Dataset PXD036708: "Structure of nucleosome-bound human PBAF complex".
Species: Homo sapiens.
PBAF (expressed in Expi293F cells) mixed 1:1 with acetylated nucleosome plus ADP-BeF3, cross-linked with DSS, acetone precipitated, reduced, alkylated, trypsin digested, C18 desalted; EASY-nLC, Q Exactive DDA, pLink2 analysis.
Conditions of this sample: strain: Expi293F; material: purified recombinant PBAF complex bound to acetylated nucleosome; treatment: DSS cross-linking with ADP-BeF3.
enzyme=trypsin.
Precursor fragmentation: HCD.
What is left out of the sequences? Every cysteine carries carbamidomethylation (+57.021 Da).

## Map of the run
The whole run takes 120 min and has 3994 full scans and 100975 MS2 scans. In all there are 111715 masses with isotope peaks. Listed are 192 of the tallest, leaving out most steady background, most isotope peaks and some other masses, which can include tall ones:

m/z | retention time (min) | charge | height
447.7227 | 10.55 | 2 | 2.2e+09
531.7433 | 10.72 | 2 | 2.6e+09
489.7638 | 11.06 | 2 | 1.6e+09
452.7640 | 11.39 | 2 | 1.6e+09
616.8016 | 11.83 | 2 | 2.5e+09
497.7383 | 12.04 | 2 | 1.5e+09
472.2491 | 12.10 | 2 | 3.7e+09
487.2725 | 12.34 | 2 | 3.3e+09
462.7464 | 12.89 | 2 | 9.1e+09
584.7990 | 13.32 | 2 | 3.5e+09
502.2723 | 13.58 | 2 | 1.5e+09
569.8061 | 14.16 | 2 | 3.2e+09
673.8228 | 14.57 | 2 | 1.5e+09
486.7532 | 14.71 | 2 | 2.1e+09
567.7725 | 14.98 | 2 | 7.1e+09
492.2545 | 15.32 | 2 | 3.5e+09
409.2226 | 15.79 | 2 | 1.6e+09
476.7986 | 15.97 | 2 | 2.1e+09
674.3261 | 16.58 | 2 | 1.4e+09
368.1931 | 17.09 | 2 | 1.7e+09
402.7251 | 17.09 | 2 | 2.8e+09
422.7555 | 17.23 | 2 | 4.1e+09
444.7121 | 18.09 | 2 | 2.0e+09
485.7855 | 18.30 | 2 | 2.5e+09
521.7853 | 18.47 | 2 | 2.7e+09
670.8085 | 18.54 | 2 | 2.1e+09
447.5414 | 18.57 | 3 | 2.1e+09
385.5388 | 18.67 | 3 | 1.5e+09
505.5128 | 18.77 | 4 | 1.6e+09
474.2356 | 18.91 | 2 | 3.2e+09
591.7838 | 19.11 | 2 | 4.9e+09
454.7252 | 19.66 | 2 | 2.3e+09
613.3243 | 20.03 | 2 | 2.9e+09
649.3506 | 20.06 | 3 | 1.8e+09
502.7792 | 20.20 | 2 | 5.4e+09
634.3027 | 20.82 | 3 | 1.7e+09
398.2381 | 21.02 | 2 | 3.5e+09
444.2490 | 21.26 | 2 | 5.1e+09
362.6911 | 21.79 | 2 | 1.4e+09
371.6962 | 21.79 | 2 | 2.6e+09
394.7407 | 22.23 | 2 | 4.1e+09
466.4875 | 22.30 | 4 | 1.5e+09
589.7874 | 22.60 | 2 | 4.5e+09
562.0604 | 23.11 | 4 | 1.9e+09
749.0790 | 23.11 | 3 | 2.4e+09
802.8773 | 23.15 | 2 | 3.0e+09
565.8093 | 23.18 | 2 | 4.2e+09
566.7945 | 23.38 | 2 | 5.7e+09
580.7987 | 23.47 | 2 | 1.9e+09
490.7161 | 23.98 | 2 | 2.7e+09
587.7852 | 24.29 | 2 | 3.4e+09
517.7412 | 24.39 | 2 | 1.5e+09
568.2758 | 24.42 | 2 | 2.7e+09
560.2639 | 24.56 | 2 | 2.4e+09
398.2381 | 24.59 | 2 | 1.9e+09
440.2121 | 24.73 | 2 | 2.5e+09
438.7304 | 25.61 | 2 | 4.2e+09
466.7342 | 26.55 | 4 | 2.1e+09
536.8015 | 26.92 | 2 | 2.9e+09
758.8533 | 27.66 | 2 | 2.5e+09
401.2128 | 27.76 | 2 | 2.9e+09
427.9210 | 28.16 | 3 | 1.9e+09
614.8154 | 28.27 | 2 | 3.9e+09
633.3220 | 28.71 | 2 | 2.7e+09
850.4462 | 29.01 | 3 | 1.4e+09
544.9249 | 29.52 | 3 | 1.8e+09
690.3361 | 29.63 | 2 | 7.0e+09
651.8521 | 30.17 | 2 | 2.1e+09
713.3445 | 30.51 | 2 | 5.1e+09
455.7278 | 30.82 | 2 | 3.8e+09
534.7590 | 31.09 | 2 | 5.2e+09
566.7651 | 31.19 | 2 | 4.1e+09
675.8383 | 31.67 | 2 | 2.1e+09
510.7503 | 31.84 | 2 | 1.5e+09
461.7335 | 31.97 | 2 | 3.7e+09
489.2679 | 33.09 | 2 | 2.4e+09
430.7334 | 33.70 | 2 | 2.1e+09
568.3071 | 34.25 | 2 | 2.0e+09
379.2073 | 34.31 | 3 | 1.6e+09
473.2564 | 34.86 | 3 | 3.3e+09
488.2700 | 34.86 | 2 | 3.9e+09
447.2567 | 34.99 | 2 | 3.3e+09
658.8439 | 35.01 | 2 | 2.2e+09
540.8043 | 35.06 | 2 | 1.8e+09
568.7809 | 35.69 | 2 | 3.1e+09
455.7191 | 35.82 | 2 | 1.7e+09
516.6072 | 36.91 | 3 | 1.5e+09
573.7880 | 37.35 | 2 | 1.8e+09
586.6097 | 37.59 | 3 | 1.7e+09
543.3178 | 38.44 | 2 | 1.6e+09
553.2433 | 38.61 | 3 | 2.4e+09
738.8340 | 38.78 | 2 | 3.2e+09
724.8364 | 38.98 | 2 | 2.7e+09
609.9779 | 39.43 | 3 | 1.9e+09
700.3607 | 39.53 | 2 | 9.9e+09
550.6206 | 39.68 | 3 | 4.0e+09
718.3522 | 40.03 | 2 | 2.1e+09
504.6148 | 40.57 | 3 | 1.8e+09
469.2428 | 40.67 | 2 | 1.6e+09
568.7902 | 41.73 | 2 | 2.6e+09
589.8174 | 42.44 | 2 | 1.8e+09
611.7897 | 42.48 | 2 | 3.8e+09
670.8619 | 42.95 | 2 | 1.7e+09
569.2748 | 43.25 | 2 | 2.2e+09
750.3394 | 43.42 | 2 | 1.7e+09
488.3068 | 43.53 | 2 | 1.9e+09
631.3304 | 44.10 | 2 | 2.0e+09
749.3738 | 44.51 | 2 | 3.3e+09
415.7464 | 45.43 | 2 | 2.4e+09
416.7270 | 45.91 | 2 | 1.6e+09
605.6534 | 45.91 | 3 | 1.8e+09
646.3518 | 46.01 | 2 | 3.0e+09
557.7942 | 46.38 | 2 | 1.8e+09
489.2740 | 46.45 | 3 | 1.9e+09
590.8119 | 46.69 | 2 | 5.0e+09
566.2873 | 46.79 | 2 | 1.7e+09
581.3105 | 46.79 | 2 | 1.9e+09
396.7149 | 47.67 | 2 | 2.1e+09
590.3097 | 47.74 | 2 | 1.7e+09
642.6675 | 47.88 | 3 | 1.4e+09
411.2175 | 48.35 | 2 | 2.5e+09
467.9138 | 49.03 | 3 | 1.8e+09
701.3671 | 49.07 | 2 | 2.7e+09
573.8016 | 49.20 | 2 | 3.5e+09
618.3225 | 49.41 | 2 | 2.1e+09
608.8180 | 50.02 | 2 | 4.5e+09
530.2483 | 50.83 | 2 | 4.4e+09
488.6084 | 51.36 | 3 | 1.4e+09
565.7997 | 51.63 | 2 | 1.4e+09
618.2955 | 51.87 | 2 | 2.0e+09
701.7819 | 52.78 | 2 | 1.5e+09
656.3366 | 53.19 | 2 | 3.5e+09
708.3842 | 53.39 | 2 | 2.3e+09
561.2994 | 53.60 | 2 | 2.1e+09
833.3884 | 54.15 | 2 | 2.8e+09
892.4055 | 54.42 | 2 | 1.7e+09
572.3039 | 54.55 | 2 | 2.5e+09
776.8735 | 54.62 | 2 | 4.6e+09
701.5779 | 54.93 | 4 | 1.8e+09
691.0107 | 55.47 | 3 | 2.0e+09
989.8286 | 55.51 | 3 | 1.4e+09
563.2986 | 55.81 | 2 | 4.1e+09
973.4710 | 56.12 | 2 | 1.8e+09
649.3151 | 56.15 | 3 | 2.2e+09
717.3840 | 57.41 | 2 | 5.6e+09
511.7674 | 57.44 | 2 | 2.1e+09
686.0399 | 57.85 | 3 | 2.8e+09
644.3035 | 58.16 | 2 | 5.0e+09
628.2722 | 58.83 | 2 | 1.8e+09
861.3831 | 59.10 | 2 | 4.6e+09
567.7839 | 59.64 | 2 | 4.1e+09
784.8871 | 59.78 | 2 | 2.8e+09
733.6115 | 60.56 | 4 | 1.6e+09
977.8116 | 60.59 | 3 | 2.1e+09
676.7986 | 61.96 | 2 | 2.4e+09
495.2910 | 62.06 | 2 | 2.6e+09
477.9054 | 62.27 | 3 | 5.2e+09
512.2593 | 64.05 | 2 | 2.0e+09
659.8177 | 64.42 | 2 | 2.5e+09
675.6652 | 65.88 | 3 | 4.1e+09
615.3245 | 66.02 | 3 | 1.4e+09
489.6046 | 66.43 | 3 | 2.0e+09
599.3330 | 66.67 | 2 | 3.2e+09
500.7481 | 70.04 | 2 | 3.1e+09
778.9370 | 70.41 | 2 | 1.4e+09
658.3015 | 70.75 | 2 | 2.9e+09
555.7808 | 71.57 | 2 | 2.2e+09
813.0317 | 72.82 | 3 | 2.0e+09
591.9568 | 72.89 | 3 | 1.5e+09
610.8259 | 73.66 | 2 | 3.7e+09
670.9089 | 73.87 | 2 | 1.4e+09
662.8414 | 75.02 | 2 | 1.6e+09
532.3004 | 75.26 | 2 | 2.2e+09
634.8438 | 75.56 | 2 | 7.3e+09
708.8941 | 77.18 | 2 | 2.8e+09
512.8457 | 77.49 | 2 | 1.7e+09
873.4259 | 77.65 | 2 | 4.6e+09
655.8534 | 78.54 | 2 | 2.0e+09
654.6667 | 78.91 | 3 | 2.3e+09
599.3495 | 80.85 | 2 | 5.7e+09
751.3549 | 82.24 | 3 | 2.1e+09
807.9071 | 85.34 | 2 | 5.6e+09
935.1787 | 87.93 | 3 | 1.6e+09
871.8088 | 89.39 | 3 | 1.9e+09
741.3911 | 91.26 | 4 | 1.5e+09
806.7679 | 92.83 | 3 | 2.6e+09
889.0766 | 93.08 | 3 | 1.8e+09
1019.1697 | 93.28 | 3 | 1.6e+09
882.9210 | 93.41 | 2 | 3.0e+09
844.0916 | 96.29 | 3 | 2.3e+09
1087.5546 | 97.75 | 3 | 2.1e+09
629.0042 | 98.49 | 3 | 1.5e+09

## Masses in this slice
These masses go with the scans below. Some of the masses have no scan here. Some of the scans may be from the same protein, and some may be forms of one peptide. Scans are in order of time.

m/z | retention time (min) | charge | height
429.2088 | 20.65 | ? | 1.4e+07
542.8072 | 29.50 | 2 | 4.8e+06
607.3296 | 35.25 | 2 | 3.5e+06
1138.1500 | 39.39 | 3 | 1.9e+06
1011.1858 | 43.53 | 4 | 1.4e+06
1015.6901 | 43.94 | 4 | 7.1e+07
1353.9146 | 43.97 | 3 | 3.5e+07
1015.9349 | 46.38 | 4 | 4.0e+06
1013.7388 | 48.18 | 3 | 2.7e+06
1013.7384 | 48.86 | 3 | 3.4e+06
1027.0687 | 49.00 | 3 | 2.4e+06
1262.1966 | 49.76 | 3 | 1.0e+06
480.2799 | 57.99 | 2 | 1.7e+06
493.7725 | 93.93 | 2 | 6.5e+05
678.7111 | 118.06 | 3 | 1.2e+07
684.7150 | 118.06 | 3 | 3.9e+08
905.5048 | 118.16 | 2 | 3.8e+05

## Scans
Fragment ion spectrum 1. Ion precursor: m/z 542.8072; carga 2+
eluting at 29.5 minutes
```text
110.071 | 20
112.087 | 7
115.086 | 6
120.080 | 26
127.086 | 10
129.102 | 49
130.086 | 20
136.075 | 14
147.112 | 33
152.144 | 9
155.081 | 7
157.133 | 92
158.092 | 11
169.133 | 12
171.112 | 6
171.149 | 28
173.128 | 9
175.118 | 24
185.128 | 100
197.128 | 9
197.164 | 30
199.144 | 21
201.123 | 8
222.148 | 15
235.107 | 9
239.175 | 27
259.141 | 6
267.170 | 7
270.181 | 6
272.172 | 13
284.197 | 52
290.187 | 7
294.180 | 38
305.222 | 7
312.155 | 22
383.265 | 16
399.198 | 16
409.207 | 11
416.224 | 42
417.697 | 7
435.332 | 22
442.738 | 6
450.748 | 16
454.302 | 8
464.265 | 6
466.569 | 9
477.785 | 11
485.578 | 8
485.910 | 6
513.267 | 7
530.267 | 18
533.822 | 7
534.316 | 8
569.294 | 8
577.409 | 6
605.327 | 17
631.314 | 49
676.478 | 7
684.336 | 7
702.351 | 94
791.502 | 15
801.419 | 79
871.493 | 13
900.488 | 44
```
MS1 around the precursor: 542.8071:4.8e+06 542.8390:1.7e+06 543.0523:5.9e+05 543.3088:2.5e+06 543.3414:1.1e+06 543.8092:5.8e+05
Fragment annotation: 175.118 (y1 +R); 416.224 (y4 +PSG); 530.267 (y5 +N); 631.314 (y6 +T); 702.351 (y7 +A); 801.419 (y8 +V); 900.488 (y9 +V); 450.748 (y9^2); 185.128 (b2 +AI); 284.197 (b3 +V); 383.265 (b4 +V); 454.302 (b5 +A); 158.092 (y1-NH3); 399.198 (y4-NH3); 684.336 (y7-H2O); 157.133 (a2); 171.112 (VA internal); 171.149 (VV-CO internal); 199.144 (VV internal); 270.181 (VVA internal); 112.087 (Imm-R-NH3)
Top hit: AIVVATNPSGR 0.99
Protein: Protein polybromo-1 (PBRM1, Q86U86)

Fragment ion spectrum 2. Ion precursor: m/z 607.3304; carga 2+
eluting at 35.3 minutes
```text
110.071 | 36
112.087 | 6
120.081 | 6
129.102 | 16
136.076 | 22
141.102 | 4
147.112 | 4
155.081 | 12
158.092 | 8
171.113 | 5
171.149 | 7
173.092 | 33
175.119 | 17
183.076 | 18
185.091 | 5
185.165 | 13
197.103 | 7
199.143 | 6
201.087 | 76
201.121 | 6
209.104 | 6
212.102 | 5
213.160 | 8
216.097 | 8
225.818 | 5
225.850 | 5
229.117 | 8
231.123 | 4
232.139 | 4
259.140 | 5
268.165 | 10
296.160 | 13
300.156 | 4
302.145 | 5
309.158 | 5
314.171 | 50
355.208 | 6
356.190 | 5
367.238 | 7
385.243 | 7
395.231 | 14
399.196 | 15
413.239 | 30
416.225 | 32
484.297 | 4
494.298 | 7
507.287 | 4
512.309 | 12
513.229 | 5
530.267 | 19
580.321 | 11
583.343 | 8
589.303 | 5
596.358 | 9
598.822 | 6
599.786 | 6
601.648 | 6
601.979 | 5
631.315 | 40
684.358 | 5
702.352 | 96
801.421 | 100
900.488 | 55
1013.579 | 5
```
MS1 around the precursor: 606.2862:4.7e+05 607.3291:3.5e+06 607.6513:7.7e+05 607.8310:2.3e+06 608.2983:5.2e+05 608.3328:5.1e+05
Relative to scan 1, this peptide measures about 129.05 Da heavier. Recurring here: that scan's y1, y4, y5, y6, y7, y8 and y9. Shifted by that mass: that scan's b2 to 314.171 (b3 here), b3 to 413.239 (b4 here), b4 to 512.309 (b5 here), b5 to 583.343 (b6 here).
Fragment annotation: 175.119 (y1 +R); 232.139 (y2 +G); 416.225 (y4 +PS); 530.267 (y5 +N); 631.315 (y6 +T); 702.352 (y7 +A); 801.421 (y8 +V); 900.488 (y9 +V); 1013.579 (y10 +I); 507.287 (y10^2); 201.087 (b2 +EA); 314.171 (b3 +I); 413.239 (b4 +V); 512.309 (b5 +V); 583.343 (b6 +A); 158.092 (y1-NH3); 302.145 (y3-NH3); 399.196 (y4-NH3); 183.076 (b2-H2O); 296.160 (b3-H2O); 395.231 (b4-H2O); 494.298 (b5-H2O); 173.092 (a2); 385.243 (a4); 598.822 (parent-NH3^2); 171.113 (VA internal); 171.149 (VV-CO internal); 185.091 (PS internal); 185.165 (IV-CO internal); 199.143 (VV internal); 212.102 (NP internal); 213.160 (IV internal); 216.097 (TN internal); 112.087 (Imm-R-NH3)
Top hit: EAIVVATNPSGR 0.99
Protein: Protein polybromo-1 (PBRM1, Q86U86)

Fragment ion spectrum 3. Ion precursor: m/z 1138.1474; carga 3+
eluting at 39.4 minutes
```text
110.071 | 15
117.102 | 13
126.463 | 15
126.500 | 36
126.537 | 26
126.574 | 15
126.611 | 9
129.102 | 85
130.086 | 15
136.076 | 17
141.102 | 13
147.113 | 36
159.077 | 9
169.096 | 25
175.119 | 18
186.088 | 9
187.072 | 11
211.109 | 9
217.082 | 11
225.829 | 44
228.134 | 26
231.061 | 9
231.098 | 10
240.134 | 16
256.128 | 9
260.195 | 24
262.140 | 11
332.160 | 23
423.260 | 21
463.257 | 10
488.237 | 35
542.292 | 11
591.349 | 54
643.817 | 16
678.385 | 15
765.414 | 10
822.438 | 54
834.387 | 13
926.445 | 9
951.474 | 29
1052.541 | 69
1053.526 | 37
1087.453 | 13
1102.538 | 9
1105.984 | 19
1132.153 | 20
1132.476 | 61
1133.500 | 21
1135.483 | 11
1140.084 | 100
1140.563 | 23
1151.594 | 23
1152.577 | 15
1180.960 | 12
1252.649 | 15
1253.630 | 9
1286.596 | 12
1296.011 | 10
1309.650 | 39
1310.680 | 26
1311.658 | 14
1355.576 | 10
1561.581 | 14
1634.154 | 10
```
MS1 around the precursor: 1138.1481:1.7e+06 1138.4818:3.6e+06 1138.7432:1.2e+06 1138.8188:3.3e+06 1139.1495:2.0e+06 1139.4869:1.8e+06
Fragment annotation: 147.113 (y1 +K); 260.195 (y2 +L); 423.260 (y3 +Y); 591.349 (y5 +PA); 678.385 (y6 +S); 765.414 (y7 +S); 822.438 (y8 +G); 951.474 (y9 +E); 1052.541 (y10 +T); 1151.594 (y11 +V); 1252.649 (y12 +T); 1309.650 (y13 +G); 926.445 (y18^2); 1105.984 (y21^2 +DED); 228.134 (b2 +VQ); 542.292 (b5 +KGE); 1087.453 (b10); 1561.581 (b14); 1180.960 (b22^2); 1296.011 (b24^2 +TE); 129.102 (y1-H2O); 130.086 (y1-NH3); 211.109 (b2-NH3); 1132.153 (parent-H2O^3); 1132.476 (parent-NH3^3); 141.102 (PA-CO internal); 159.077 (GT internal); 169.096 (PA internal); 186.088 (GQ internal); 187.072 (GE internal); 231.061 (DD internal); 231.098 (TE internal); 256.128 (SPA internal); 332.160 (PAY internal); 136.076 (Imm-Y)
Top hit: VQKGEADDEDDDEDGQDNQGTVTEGSSPAYLK 0.99
Protein: Protein polybromo-1 (PBRM1, Q86U86)

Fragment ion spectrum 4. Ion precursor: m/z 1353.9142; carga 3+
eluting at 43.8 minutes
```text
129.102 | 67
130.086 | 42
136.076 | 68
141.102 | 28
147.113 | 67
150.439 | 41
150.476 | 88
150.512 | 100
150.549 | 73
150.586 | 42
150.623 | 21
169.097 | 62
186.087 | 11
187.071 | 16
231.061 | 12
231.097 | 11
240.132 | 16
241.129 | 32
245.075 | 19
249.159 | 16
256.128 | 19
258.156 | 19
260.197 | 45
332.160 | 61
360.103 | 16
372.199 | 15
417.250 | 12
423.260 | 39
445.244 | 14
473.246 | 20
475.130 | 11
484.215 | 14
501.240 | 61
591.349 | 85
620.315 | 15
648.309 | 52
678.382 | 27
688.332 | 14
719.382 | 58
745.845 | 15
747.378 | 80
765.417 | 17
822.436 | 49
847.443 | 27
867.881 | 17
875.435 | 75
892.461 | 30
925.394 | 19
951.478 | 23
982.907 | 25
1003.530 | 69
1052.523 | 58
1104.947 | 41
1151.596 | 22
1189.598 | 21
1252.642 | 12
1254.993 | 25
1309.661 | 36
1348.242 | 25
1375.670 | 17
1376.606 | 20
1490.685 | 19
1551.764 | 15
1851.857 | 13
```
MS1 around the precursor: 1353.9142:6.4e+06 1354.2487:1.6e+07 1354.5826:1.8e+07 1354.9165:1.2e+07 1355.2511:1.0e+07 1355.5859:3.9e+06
Relative to scan 3, the neutral mass is about 647.30 Da heavier. Shared peaks include that scan's y6, y7, y8, y9, y10, y11, y12 and y13. Shifted by that mass: scan 3's b2 to 875.435 (b7 here), b5 to 1189.598 (b10 here).
Fragment annotation: 147.113 (y1 +K); 260.197 (y2 +L); 423.260 (y3 +Y); 591.349 (y5 +PA); 678.382 (y6 +S); 765.417 (y7 +S); 822.436 (y8 +G); 951.478 (y9 +E); 1052.523 (y10 +T); 1151.596 (y11 +V); 1252.642 (y12 +T); 1309.661 (y13 +G); 1551.764 (y15 +NQ); 1851.857 (y18 +GQD); 258.156 (b2 +TR); 372.199 (b3 +N); 501.240 (b4 +E); 648.309 (b5 +F); 747.378 (b6 +V); 875.435 (b7 +Q); 1003.530 (b8 +K); 1189.598 (b10 +GE); 1375.670 (b12 +AD); 688.332 (b12^2); 1490.685 (b13 +D); 745.845 (b13^2); 867.881 (b15^2 +ED); 925.394 (b16^2 +D); 982.907 (b17^2 +D); 1104.947 (b19^2 +ED); 1254.993 (b22^2 +GQD); 129.102 (y1-H2O); 130.086 (y1-NH3); 241.129 (b2-NH3); 484.215 (b4-NH3); 473.246 (a4); 620.315 (a5); 719.382 (a6); 847.443 (a7); 1348.242 (parent-NH3^3); 141.102 (PA-CO internal); 169.097 (PA internal); 186.087 (GQ internal); 187.071 (GE internal); 231.061 (DD internal); 231.097 (TE internal); 245.075 (DE internal); 256.128 (SPA internal); 332.160 (PAY internal); 360.103 (DDE internal); 445.244 (PAYL internal); 475.130 (DDED internal); 136.076 (Imm-Y)
Top hit: TRNEFVQKGEADDEDDDEDGQDNQGTVTEGSSPAYLK 0.99
Protein: Protein polybromo-1 (PBRM1, Q86U86)

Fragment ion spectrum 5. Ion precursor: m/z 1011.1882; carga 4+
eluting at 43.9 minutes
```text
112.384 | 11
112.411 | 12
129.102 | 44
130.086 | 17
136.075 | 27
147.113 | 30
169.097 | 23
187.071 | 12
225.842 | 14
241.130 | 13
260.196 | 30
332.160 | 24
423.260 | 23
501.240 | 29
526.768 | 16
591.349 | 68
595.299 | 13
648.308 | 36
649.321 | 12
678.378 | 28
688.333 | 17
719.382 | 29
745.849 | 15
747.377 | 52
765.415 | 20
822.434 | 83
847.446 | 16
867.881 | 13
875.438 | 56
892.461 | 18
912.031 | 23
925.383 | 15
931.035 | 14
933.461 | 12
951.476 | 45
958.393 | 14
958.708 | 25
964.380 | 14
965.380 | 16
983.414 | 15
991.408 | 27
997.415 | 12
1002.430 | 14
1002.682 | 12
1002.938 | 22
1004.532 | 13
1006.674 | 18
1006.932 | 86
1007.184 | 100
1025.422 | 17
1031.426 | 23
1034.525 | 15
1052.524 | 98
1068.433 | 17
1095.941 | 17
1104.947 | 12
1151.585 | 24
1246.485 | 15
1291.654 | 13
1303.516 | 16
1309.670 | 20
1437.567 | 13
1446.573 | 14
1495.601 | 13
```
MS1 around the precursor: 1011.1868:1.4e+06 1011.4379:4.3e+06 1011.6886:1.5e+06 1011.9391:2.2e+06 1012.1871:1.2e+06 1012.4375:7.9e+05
Fragment annotation: 147.113 (y1 +K); 260.196 (y2 +L); 423.260 (y3 +Y); 591.349 (y5 +PA); 678.378 (y6 +S); 765.415 (y7 +S); 822.434 (y8 +G); 951.476 (y9 +E); 1052.524 (y10 +T); 526.768 (y10^2); 1151.585 (y11 +V); 1309.670 (y13 +GT); 501.240 (b4); 648.308 (b5 +F); 747.377 (b6 +V); 875.438 (b7 +Q); 595.299 (b10^2 +KGE); 688.333 (b12^2 +AD); 745.849 (b13^2 +D); 867.881 (b15^2 +ED); 925.383 (b16^2 +D); 1104.947 (b19^2 +DED); 964.380 (b26^3); 1495.601 (b27^2 +V); 997.415 (b27^3); 129.102 (y1-H2O); 130.086 (y1-NH3); 933.461 (y9-H2O); 1034.525 (y10-H2O); 1291.654 (y13-H2O); 241.130 (b2-NH3); 1095.941 (b19-H2O^2); 1437.567 (b26-NH3^2); 719.382 (a6); 847.446 (a7); 1006.674 (parent-H2O^4); 1006.932 (parent-NH3^4); 169.097 (PA internal); 187.071 (GE internal); 332.160 (PAY internal); 136.075 (Imm-Y); 1007.184 (parent-NH3^4 13C)
Top hit: TRNEFVQKGEADDEDDDEDGQD[Dehydrated]NQGTVTEGSSPAYLK 0.20 / TRNEFVQKGEADDEDDDED[Dehydrated]GQDNQGTVTEGSSPAYLK 0.15 / TRNEFVQKGEADDEDDD[Dehydrated]EDGQDNQGTVTEGSSPAYLK 0.15 / TRNEFVQKGEADDEDDDEDGQDNQGT[Dehydrated]VTEGSSPAYLK 0.15
Too few site-determining ions to place the modification firmly.
Protein: Protein polybromo-1 (PBRM1, Q86U86), if the peptide is right

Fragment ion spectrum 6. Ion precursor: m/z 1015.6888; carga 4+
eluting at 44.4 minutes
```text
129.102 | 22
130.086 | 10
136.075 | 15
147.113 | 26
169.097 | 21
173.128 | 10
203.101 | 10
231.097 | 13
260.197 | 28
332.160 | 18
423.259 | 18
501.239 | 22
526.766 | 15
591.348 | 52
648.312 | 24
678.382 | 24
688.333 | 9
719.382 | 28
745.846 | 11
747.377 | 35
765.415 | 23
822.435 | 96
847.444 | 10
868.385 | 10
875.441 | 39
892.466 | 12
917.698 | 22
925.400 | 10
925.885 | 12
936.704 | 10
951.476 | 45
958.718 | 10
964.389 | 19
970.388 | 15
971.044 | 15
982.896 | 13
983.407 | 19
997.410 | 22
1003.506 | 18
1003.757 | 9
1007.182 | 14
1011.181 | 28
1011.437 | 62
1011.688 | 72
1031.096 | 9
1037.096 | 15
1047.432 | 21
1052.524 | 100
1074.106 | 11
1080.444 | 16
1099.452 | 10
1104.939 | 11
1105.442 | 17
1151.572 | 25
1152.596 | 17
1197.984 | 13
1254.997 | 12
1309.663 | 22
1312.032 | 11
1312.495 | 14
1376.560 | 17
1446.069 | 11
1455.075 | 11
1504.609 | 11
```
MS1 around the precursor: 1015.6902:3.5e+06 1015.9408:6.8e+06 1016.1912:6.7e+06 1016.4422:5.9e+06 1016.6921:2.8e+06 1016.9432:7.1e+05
Same neutral mass as scan 4, in a different charge state. The peaks in common include scan 4's y3, y5, y6, y7, y8, y9, y10 and y13.
Fragment annotation: 147.113 (y1 +K); 260.197 (y2 +L); 423.259 (y3 +Y); 591.348 (y5 +PA); 678.382 (y6 +S); 765.415 (y7 +S); 822.435 (y8 +G); 951.476 (y9 +E); 1052.524 (y10 +T); 526.766 (y10^2); 1309.663 (y13 +GTV); 501.239 (b4); 648.312 (b5 +F); 747.377 (b6 +V); 875.441 (b7 +Q); 688.333 (b12^2); 745.846 (b13^2 +D); 925.400 (b16^2 +EDD); 982.896 (b17^2 +D); 1047.432 (b18^2 +E); 1104.939 (b19^2 +D); 1254.997 (b22^2 +GQD); 1312.032 (b23^2 +N); 917.698 (b24^3 +Q); 936.704 (b25^3 +G); 1455.075 (b26^2 +T); 970.388 (b26^3); 1504.609 (b27^2 +V); 1037.096 (b28^3 +T); 129.102 (y1-H2O); 130.086 (y1-NH3); 1446.069 (b26-H2O^2); 719.382 (a6); 847.444 (a7); 1011.181 (parent-H2O^4); 1011.437 (parent-NH3^4); 169.097 (PA internal); 203.101 (TE-CO internal); 231.097 (TE internal); 332.160 (PAY internal); 136.075 (Imm-Y); 1011.688 (parent-NH3^4 13C); 1105.442 (b19^2 13C)
Top hit: TRNEFVQKGEADDEDDDEDGQDNQGTVTEGSSPAYLK 0.99
Protein: Protein polybromo-1 (PBRM1, Q86U86)

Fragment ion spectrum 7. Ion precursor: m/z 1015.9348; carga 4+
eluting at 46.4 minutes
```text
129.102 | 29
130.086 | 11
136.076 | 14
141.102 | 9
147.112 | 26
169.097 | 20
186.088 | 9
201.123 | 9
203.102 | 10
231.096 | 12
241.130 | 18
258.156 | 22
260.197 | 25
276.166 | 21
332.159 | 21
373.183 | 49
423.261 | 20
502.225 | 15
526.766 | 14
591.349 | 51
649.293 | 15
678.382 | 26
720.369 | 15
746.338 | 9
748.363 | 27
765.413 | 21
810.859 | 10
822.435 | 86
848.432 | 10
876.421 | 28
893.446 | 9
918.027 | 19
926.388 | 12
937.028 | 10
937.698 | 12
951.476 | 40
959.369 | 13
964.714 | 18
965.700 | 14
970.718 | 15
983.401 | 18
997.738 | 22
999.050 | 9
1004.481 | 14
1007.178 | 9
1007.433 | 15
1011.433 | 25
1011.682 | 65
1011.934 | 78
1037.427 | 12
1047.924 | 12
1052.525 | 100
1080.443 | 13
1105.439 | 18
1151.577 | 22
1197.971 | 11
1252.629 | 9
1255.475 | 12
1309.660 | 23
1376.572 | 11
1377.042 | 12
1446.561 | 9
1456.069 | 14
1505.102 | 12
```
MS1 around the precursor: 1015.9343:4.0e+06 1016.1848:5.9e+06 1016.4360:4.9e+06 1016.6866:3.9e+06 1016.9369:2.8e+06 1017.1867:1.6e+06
Against scan 6, the neutral mass is about 0.98 Da heavier. Recurring here: that scan's y5, y6, y7, y8, y9, y10, y10^2 and y13. Shifted by that mass, divided by the ion's charge: scan 6's b4 to 502.225, b5 to 649.293, b6 to 748.363, b7 to 876.421, b13^2 to 746.338.
Fragment annotation: 147.112 (y1 +K); 260.197 (y2 +L); 423.261 (y3 +Y); 591.349 (y5 +PA); 678.382 (y6 +S); 765.413 (y7 +S); 822.435 (y8 +G); 951.476 (y9 +E); 1052.525 (y10 +T); 526.766 (y10^2); 1252.629 (y12 +TV); 1309.660 (y13 +G); 258.156 (b2 +TR); 373.183 (b3 +N[Deamidated]); 502.225 (b4 +E); 649.293 (b5 +F); 748.363 (b6 +V); 876.421 (b7 +Q); 746.338 (b13^2); 810.859 (b14^2 +E); 983.401 (b17^2 +DDD); 1047.924 (b18^2 +E); 1105.439 (b19^2 +D); 1197.971 (b21^2 +GQ); 918.027 (b24^3 +DNQ); 937.028 (b25^3 +G); 970.718 (b26^3 +T); 1505.102 (b27^2 +V); 1037.427 (b28^3 +T); 1080.443 (b29^3 +E); 129.102 (y1-H2O); 130.086 (y1-NH3); 241.130 (b2-NH3); 1446.561 (b26-H2O^2); 720.369 (a6); 1011.433 (parent-H2O^4); 1011.682 (parent-NH3^4); 141.102 (PA-CO internal); 169.097 (PA internal); 186.088 (GQ internal); 201.123 (TV internal); 203.102 (TE-CO internal); 231.096 (TE internal); 332.159 (PAY internal); 136.076 (Imm-Y); 1011.934 (parent-NH3^4 13C)
Top hit: TRN[Deamidated]EFVQKGEADDEDDDEDGQDNQGTVTEGSSPAYLK 0.98
Protein: Protein polybromo-1 (PBRM1, Q86U86)

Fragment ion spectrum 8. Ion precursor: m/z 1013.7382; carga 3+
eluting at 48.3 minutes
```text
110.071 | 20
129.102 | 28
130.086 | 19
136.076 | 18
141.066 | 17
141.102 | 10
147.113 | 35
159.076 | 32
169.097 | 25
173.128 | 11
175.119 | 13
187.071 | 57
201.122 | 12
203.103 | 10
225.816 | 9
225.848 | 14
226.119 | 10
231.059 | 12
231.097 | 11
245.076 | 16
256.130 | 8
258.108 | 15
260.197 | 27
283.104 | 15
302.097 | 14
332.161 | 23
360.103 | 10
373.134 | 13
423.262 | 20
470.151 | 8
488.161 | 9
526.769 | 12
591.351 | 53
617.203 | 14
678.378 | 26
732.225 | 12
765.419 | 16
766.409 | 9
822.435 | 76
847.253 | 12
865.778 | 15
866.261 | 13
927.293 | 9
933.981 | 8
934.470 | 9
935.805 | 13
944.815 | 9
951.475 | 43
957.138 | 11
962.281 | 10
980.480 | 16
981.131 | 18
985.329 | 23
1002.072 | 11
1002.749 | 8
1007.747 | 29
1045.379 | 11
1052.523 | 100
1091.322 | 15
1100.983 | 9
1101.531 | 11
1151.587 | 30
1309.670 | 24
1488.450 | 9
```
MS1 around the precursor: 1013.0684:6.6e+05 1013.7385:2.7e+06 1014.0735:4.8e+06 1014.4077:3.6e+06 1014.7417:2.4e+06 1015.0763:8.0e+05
Fragment annotation: 147.113 (y1 +K); 260.197 (y2 +L); 423.262 (y3 +Y); 591.351 (y5 +PA); 678.378 (y6 +S); 765.419 (y7 +S); 822.435 (y8 +G); 951.475 (y9 +E); 1052.523 (y10 +T); 526.769 (y10^2); 1151.587 (y11 +V); 1309.670 (y13 +GT); 187.071 (b2 +GE); 258.108 (b3 +A); 373.134 (b4 +D); 488.161 (b5 +D); 617.203 (b6 +E); 732.225 (b7 +D); 847.253 (b8 +D); 962.281 (b9 +D); 1091.322 (b10 +E); 1488.450 (b14); 129.102 (y1-H2O); 130.086 (y1-NH3); 470.151 (b5-H2O); 159.076 (a2); 1007.747 (parent-H2O^3); 141.102 (PA-CO internal); 169.097 (PA internal); 173.128 (TV-CO internal); 201.122 (TV internal); 203.103 (TE-CO internal); 231.059 (DD internal); 231.097 (TE internal); 245.076 (DE internal); 256.130 (SPA internal); 283.104 (GQD[Dehydrated] internal); 302.097 (ADD internal); 332.161 (PAY internal); 360.103 (DDE internal); 136.076 (Imm-Y)
Top hit: GEADDEDDDEDGQD[Dehydrated]NQGTVTEGSSPAYLK 0.40 / GEADDEDDDED[Dehydrated]GQDNQGTVTEGSSPAYLK 0.40
Too few site-determining ions to place the modification firmly.
Protein: Protein polybromo-1 (PBRM1, Q86U86)

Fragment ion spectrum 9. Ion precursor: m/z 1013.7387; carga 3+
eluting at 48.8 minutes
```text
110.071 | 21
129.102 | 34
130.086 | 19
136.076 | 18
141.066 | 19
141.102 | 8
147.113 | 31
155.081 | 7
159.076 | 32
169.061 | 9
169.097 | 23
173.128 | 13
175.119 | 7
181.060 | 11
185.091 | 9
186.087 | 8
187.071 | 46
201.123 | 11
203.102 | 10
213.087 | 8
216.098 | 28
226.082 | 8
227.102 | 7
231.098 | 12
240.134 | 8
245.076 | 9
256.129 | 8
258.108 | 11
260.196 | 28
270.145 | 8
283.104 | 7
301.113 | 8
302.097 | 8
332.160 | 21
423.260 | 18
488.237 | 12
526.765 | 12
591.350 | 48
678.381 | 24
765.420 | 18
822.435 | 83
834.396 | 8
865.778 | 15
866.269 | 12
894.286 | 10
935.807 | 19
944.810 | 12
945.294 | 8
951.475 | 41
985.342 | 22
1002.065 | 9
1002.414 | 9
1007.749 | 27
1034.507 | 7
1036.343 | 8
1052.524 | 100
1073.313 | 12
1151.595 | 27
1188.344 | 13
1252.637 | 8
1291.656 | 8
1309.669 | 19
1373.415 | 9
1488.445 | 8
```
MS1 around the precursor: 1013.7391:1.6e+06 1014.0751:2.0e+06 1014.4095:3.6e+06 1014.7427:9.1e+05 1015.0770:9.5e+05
Fragment annotation: 147.113 (y1 +K); 260.196 (y2 +L); 423.260 (y3 +Y); 591.350 (y5 +PA); 678.381 (y6 +S); 765.420 (y7 +S); 822.435 (y8 +G); 951.475 (y9 +E); 1052.524 (y10 +T); 526.765 (y10^2); 1151.595 (y11 +V); 1252.637 (y12 +T); 1309.669 (y13 +G); 187.071 (b2 +GE); 258.108 (b3 +A); 1073.313 (b10); 1188.344 (b11 +D); 1373.415 (b13 +GQ); 1488.445 (b14 +D); 129.102 (y1-H2O); 130.086 (y1-NH3); 1034.507 (y10-H2O); 1291.656 (y13-H2O); 169.061 (b2-H2O); 159.076 (a2); 141.102 (PA-CO internal); 169.097 (PA internal); 173.128 (TV-CO internal); 185.091 (SP internal); 186.087 (GQ internal); 201.123 (TV internal); 203.102 (TE-CO internal); 213.087 (TE-H2O internal); 231.098 (TE internal); 245.076 (DE internal); 256.129 (SPA internal); 301.113 (DGQ internal); 302.097 (EDG internal); 332.160 (PAY internal); 136.076 (Imm-Y)
Top hit: GEAD[Dehydrated]DEDDDEDGQDNQGTVTEGSSPAYLK 0.15 / GEADD[Dehydrated]EDDDEDGQDNQGTVTEGSSPAYLK 0.15 / GEADDED[Dehydrated]DDEDGQDNQGTVTEGSSPAYLK 0.15 / GEADDEDD[Dehydrated]DEDGQDNQGTVTEGSSPAYLK 0.15
Too few site-determining ions to place the modification firmly.
Protein: Protein polybromo-1 (PBRM1, Q86U86), if the peptide is right

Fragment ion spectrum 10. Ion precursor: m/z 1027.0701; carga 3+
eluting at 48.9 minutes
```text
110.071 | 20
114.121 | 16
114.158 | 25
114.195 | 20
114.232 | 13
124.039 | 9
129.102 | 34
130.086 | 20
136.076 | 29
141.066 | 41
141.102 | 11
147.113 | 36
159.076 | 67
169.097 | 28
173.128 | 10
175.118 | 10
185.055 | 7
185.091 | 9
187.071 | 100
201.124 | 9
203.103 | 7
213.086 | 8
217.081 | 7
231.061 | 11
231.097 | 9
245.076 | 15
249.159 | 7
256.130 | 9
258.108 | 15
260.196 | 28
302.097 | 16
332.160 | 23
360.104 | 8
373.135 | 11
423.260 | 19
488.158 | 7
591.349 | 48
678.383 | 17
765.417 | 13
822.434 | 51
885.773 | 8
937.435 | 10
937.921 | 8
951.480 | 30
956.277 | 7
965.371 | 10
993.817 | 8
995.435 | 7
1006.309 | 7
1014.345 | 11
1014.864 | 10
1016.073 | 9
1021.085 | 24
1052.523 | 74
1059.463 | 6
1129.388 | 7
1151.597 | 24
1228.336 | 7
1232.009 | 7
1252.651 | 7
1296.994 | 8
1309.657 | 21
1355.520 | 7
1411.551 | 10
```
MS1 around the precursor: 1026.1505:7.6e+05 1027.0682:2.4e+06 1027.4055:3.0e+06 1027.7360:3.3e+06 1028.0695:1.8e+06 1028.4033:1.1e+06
Relative to scan 3, the neutral mass is about 333.23 Da lighter. Recurring here: that scan's y6, y7, y8, y9, y10, y11, y12 and y13.
Fragment annotation: 147.113 (y1 +K); 260.196 (y2 +L); 423.260 (y3 +Y); 591.349 (y5 +PA); 678.383 (y6 +S); 765.417 (y7 +S); 822.434 (y8 +G); 951.480 (y9 +E); 1052.523 (y10 +T); 1151.597 (y11 +V); 1252.651 (y12 +T); 1309.657 (y13 +G); 937.435 (y18^2); 1059.463 (y20^2 +ED); 1232.009 (y23^2 +DDD); 1411.551 (y26^2 +DDE); 187.071 (b2 +GE); 258.108 (b3 +A); 373.135 (b4 +D); 488.158 (b5 +D); 129.102 (y1-H2O); 130.086 (y1-NH3); 159.076 (a2); 141.102 (PA-CO internal); 169.097 (PA internal); 173.128 (TV-CO internal); 185.091 (SP internal); 201.124 (TV internal); 203.103 (TE-CO internal); 213.086 (TE-H2O internal); 217.081 (DE-CO internal); 231.061 (DD internal); 231.097 (TE internal); 245.076 (DE internal); 256.130 (SPA internal); 302.097 (ADD internal); 332.160 (PAY internal); 360.104 (DDE internal); 136.076 (Imm-Y)
Top hit: GEADDEDDDEDGQDNQGTVTEGSSPAYLK and a sodium ion in place of a proton (+21.982 Da), position not fixed by the fragments 0.90
Protein: Protein polybromo-1 (PBRM1, Q86U86)

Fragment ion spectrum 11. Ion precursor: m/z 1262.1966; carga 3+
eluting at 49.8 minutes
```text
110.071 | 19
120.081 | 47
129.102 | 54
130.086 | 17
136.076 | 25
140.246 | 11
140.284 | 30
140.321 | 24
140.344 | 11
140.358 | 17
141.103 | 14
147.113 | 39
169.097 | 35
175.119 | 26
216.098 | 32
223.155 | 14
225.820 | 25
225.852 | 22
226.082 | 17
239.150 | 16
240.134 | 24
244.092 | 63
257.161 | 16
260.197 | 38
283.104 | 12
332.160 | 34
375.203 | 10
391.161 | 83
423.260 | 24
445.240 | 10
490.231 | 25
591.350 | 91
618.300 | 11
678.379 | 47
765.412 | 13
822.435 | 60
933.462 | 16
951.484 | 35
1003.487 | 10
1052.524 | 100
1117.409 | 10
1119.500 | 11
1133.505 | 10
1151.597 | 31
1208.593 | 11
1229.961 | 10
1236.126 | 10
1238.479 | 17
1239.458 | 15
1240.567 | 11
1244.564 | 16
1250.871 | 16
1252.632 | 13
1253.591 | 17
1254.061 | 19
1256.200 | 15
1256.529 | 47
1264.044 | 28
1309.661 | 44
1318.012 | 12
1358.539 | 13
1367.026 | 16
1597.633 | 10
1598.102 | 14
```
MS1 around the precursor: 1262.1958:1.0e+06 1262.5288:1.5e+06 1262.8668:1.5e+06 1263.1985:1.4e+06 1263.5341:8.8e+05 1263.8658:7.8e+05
Fragment annotation: 147.113 (y1 +K); 260.197 (y2 +L); 423.260 (y3 +Y); 591.350 (y5 +PA); 678.379 (y6 +S); 765.412 (y7 +S); 822.435 (y8 +G); 951.484 (y9 +E); 1052.524 (y10 +T); 1151.597 (y11 +V); 1252.632 (y12 +T); 1309.661 (y13 +G); 244.092 (b2 +NE); 391.161 (b3 +F); 490.231 (b4 +V); 1003.487 (b9); 1117.409 (b20^2); 1238.479 (b22^2 +NQ); 1367.026 (b25^2 +GTV); 1597.633 (b30^2); 129.102 (y1-H2O); 130.086 (y1-NH3); 933.462 (y9-H2O); 226.082 (b2-H2O); 1229.961 (b22-NH3^2); 1358.539 (b25-NH3^2); 216.098 (a2); 1256.200 (parent-H2O^3); 1256.529 (parent-NH3^3); 141.103 (PA-CO internal); 169.097 (PA internal); 257.161 (QK internal); 283.104 (GQD[Dehydrated] internal); 332.160 (PAY internal); 375.203 (FVQ internal); 120.081 (Imm-F); 136.076 (Imm-Y)
Top hit: NEFVQKGEADDEDDDEDGQD[Dehydrated]NQGTVTEGSSPAYLK 0.10 / NEFVQKGEADDED[Dehydrated]DDEDGQDNQGTVTEGSSPAYLK 0.10 / NEFVQKGEADDEDD[Dehydrated]DEDGQDNQGTVTEGSSPAYLK 0.10 / NEFVQKGEADDEDDD[Dehydrated]EDGQDNQGTVTEGSSPAYLK 0.10
Too few site-determining ions to place the modification firmly.
Protein: Protein polybromo-1 (PBRM1, Q86U86), if the peptide is right

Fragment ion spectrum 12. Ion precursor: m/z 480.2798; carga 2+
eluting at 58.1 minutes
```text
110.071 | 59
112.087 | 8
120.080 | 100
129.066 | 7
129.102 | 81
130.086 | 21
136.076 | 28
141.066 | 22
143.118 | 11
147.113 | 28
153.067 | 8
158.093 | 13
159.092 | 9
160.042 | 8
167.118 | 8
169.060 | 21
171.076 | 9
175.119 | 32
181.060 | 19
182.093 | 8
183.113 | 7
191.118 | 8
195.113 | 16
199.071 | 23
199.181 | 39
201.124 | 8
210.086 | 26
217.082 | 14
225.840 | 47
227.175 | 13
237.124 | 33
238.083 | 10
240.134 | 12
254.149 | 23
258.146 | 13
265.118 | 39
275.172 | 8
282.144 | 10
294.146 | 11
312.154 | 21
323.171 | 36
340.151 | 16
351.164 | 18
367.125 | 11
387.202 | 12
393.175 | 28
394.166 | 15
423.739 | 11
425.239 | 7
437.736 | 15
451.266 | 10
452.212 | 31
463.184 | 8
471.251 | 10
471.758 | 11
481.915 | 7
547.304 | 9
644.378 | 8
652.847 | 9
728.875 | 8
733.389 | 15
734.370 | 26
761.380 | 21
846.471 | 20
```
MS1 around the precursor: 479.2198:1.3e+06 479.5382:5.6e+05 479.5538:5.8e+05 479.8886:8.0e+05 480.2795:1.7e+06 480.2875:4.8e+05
Fragment annotation: 147.113 (y1 +K); 275.172 (y2 +Q); 733.389 (y6); 846.471 (y7 +I); 423.739 (y7^2); 227.175 (b2 +LI); 425.239 (b4 +S[Dehydrated]E); 129.102 (y1-H2O); 130.086 (y1-NH3); 258.146 (y2-NH3); 199.181 (a2); 294.146 (IS[Dehydrated]E-H2O internal); 312.154 (IS[Dehydrated]E internal); 120.080 (Imm-F)
Top hit: LIS[Dehydrated]ELFQK 0.35 / LISE[Dehydrated]LFQK 0.30
Too few site-determining ions to place the modification firmly.
Protein: Protein polybromo-1 (PBRM1, Q86U86), if the peptide is right

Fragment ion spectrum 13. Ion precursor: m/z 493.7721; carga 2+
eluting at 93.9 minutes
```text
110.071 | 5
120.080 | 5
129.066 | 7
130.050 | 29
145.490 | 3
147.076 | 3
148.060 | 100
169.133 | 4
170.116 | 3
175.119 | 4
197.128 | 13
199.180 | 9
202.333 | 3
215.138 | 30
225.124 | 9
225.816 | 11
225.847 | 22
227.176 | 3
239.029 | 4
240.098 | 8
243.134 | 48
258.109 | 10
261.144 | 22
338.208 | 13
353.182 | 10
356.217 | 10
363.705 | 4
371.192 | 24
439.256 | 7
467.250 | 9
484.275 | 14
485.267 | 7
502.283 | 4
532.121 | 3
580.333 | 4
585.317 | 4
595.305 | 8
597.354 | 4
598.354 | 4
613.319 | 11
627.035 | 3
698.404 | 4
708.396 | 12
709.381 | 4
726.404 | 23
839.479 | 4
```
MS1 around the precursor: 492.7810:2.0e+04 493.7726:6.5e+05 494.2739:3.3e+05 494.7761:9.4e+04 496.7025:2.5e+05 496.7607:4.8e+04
Fragment annotation: 148.060 (y1 +E); 261.144 (y2 +L); 502.283 (y4 +QL); 243.134 (b2 +EI); 356.217 (b3 +L); 613.319 (b5 +EQ); 726.404 (b6 +L); 839.479 (b7 +L); 130.050 (y1-H2O); 484.275 (y4-H2O); 225.124 (b2-H2O); 338.208 (b3-H2O); 467.250 (b4-H2O); 595.305 (b5-H2O); 708.396 (b6-H2O); 709.381 (b6-NH3); 215.138 (a2); 698.404 (a6); 199.180 (IL-CO internal); 227.176 (IL internal); 240.098 (EQ-H2O internal); 258.109 (EQ internal); 353.182 (LEQ-H2O internal); 371.192 (LEQ internal)
Top hit: EILEQLLE 0.99
Protein: Protein polybromo-1 (PBRM1, Q86U86) (or a close relative)

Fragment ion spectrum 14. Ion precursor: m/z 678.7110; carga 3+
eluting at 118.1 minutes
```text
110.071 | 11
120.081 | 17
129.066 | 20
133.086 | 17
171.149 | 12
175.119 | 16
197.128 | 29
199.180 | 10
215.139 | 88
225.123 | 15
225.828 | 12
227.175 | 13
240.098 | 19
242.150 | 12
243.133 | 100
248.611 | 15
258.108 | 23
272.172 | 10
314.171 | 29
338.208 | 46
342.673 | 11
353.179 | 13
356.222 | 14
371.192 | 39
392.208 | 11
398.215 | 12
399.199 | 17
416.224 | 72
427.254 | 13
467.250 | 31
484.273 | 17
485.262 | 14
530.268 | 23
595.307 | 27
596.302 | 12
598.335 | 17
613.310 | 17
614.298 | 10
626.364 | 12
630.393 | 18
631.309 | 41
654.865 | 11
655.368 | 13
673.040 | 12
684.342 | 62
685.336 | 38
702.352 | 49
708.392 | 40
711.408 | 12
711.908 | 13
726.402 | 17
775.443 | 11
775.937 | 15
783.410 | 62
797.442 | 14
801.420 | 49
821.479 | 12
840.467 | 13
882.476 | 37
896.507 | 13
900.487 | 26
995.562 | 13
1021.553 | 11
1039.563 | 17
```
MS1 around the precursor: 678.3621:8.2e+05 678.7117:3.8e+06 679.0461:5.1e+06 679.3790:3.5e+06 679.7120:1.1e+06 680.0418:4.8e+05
Fragment annotation: none made
Top hit: none found

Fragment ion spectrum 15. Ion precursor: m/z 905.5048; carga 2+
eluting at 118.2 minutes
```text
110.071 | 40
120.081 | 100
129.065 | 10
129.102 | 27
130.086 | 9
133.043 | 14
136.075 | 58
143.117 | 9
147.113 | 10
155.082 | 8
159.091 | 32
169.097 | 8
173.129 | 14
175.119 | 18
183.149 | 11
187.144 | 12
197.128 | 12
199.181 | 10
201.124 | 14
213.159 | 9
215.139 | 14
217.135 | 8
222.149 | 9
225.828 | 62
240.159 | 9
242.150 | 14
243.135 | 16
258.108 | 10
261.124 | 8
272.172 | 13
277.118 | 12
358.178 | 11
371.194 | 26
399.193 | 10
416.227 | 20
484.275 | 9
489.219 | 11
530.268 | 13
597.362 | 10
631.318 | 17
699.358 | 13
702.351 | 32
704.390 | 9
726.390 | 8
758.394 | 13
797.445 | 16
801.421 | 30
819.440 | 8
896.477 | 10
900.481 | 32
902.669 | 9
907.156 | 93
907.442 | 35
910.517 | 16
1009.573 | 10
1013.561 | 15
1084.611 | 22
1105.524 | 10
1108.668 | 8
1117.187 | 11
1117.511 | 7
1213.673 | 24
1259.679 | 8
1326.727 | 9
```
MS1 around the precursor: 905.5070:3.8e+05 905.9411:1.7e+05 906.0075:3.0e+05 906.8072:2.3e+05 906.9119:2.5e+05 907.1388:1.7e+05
Compared with scan 2, the neutral mass is about 596.35 Da heavier. Recurring here: scan 2's y1, y4, y5, y6, y7, y8, y9 and y10. Shifted by that mass: that scan's b2 to 797.445 (b7 here), b3 to 910.517 (b8 here), b4 to 1009.573 (b9 here), b5 to 1108.668 (b10 here).
Fragment annotation: 175.119 (y1 +R); 416.227 (y4 +PSG); 530.268 (y5 +N); 631.318 (y6 +T); 702.351 (y7 +A); 801.421 (y8 +V); 900.481 (y9 +V); 1013.561 (y10 +I); 1084.611 (y11 +A); 1213.673 (y12 +E); 1326.727 (y13 +L); 243.135 (b2 +LE); 371.194 (b3 +Q); 484.275 (b4 +L); 597.362 (b5 +L); 726.390 (b6 +E); 797.445 (b7 +A); 910.517 (b8 +I); 1009.573 (b9 +V); 1108.668 (b10 +V); 399.193 (y4-NH3); 215.139 (a2)
Top hit: LEQLLEAIVVATNPSGR 0.99
Protein: Protein polybromo-1 (PBRM1, Q86U86)

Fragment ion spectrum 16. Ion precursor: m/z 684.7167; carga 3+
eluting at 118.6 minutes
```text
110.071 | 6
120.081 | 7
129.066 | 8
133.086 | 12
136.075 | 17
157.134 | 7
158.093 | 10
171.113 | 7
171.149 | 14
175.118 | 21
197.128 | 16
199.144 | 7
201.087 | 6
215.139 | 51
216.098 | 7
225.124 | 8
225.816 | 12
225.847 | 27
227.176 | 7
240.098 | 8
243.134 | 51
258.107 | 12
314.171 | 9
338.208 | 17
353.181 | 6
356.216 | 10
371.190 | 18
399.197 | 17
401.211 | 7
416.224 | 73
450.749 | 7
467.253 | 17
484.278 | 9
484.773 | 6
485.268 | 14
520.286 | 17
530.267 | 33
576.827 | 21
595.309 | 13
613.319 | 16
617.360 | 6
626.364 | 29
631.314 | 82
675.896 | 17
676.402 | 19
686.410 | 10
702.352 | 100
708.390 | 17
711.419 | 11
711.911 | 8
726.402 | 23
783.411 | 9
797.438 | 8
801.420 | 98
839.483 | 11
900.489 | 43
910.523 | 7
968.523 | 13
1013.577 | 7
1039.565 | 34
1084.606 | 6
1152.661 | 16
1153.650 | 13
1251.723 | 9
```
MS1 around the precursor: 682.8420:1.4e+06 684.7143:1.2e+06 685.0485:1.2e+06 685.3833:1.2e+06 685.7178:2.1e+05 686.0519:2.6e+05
Relative to scan 15, the neutral mass is about 242.13 Da heavier. Recurring here: that scan's y4, y5, y6, y7, y8, y9, y10 and y11. Shifted by that mass: scan 15's b3 to 613.319 (b5 here), b4 to 726.402 (b6 here), b5 to 839.483 (b7 here), b6 to 968.523 (b8 here), b7 to 1039.565 (b9 here).
Fragment annotation: 175.118 (y1 +R); 416.224 (y4 +PSG); 530.267 (y5 +N); 631.314 (y6 +T); 702.352 (y7 +A); 801.420 (y8 +V); 401.211 (y8^2); 900.489 (y9 +V); 450.749 (y9^2); 1013.577 (y10 +I); 1084.606 (y11 +A); 243.134 (b2 +EI); 356.216 (b3 +L); 613.319 (b5 +EQ); 726.402 (b6 +L); 839.483 (b7 +L); 968.523 (b8 +E); 1039.565 (b9 +A); 1152.661 (b10 +I); 1251.723 (b11 +V); 158.093 (y1-NH3); 399.197 (y4-NH3); 783.411 (y8-H2O); 225.124 (b2-H2O); 338.208 (b3-H2O); 467.253 (b4-H2O); 595.309 (b5-H2O); 708.390 (b6-H2O); 215.139 (a2); 171.113 (VA internal); 171.149 (VV-CO internal); 199.144 (VV internal); 201.087 (EA internal); 216.098 (TN internal); 227.176 (IL internal); 240.098 (EQ-H2O internal); 258.107 (EQ internal); 314.171 (LEA internal); 353.181 (LEQ-H2O internal); 371.190 (LEQ internal); 484.278 (ILEQ internal)
Top hit: EILEQLLEAIVVATNPSGR 0.99
Protein: Protein polybromo-1 (PBRM1, Q86U86)

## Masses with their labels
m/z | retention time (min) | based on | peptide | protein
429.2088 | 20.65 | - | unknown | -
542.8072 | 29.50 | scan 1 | AIVVATNPSGR | PBRM1
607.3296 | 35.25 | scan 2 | EAIVVATNPSGR | PBRM1
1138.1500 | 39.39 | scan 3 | VQKGEADDEDDDEDGQDNQGTVTEGSSPAYLK | PBRM1
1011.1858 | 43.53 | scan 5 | TRNEFVQKGEADDEDDDEDGQD[Dehydrated]NQGTVTEGSSPAYLK (only a guess) | PBRM1, if the peptide is right
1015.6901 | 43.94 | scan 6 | TRNEFVQKGEADDEDDDEDGQDNQGTVTEGSSPAYLK | PBRM1
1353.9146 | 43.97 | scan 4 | TRNEFVQKGEADDEDDDEDGQDNQGTVTEGSSPAYLK | PBRM1
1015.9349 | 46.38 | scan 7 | TRN[Deamidated]EFVQKGEADDEDDDEDGQDNQGTVTEGSSPAYLK | PBRM1
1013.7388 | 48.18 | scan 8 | GEADDEDDDEDGQD[Dehydrated]NQGTVTEGSSPAYLK (site uncertain) | PBRM1
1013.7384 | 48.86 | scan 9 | GEAD[Dehydrated]DEDDDEDGQDNQGTVTEGSSPAYLK (only a guess) | PBRM1, if the peptide is right
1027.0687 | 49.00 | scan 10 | GEADDEDDDEDGQDNQGTVTEGSSPAYLK with a sodium ion in place of a proton (+21.982 Da) (unlocalised) | PBRM1
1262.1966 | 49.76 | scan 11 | NEFVQKGEADDEDDDEDGQD[Dehydrated]NQGTVTEGSSPAYLK (only a guess) | PBRM1, if the peptide is right
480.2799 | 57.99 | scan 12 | LIS[Dehydrated]ELFQK (only a guess) | PBRM1, if the peptide is right
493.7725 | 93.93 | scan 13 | EILEQLLE | PBRM1 (or a close relative)
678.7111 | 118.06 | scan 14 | unknown | -
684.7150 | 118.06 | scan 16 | EILEQLLEAIVVATNPSGR | PBRM1
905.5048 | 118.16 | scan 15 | LEQLLEAIVVATNPSGR | PBRM1

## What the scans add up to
- Scans 1, 2, 3, 4, 6, 7, 8, 10, 13, 15 and 16: 8 peptides of Protein polybromo-1 (PBRM1, Q86U86). These scans cover residues 147-202 of its 1689 residues. 1 of the peptides could also come from a close relative. Scans 5, 9, 11 and 12 may belong here too.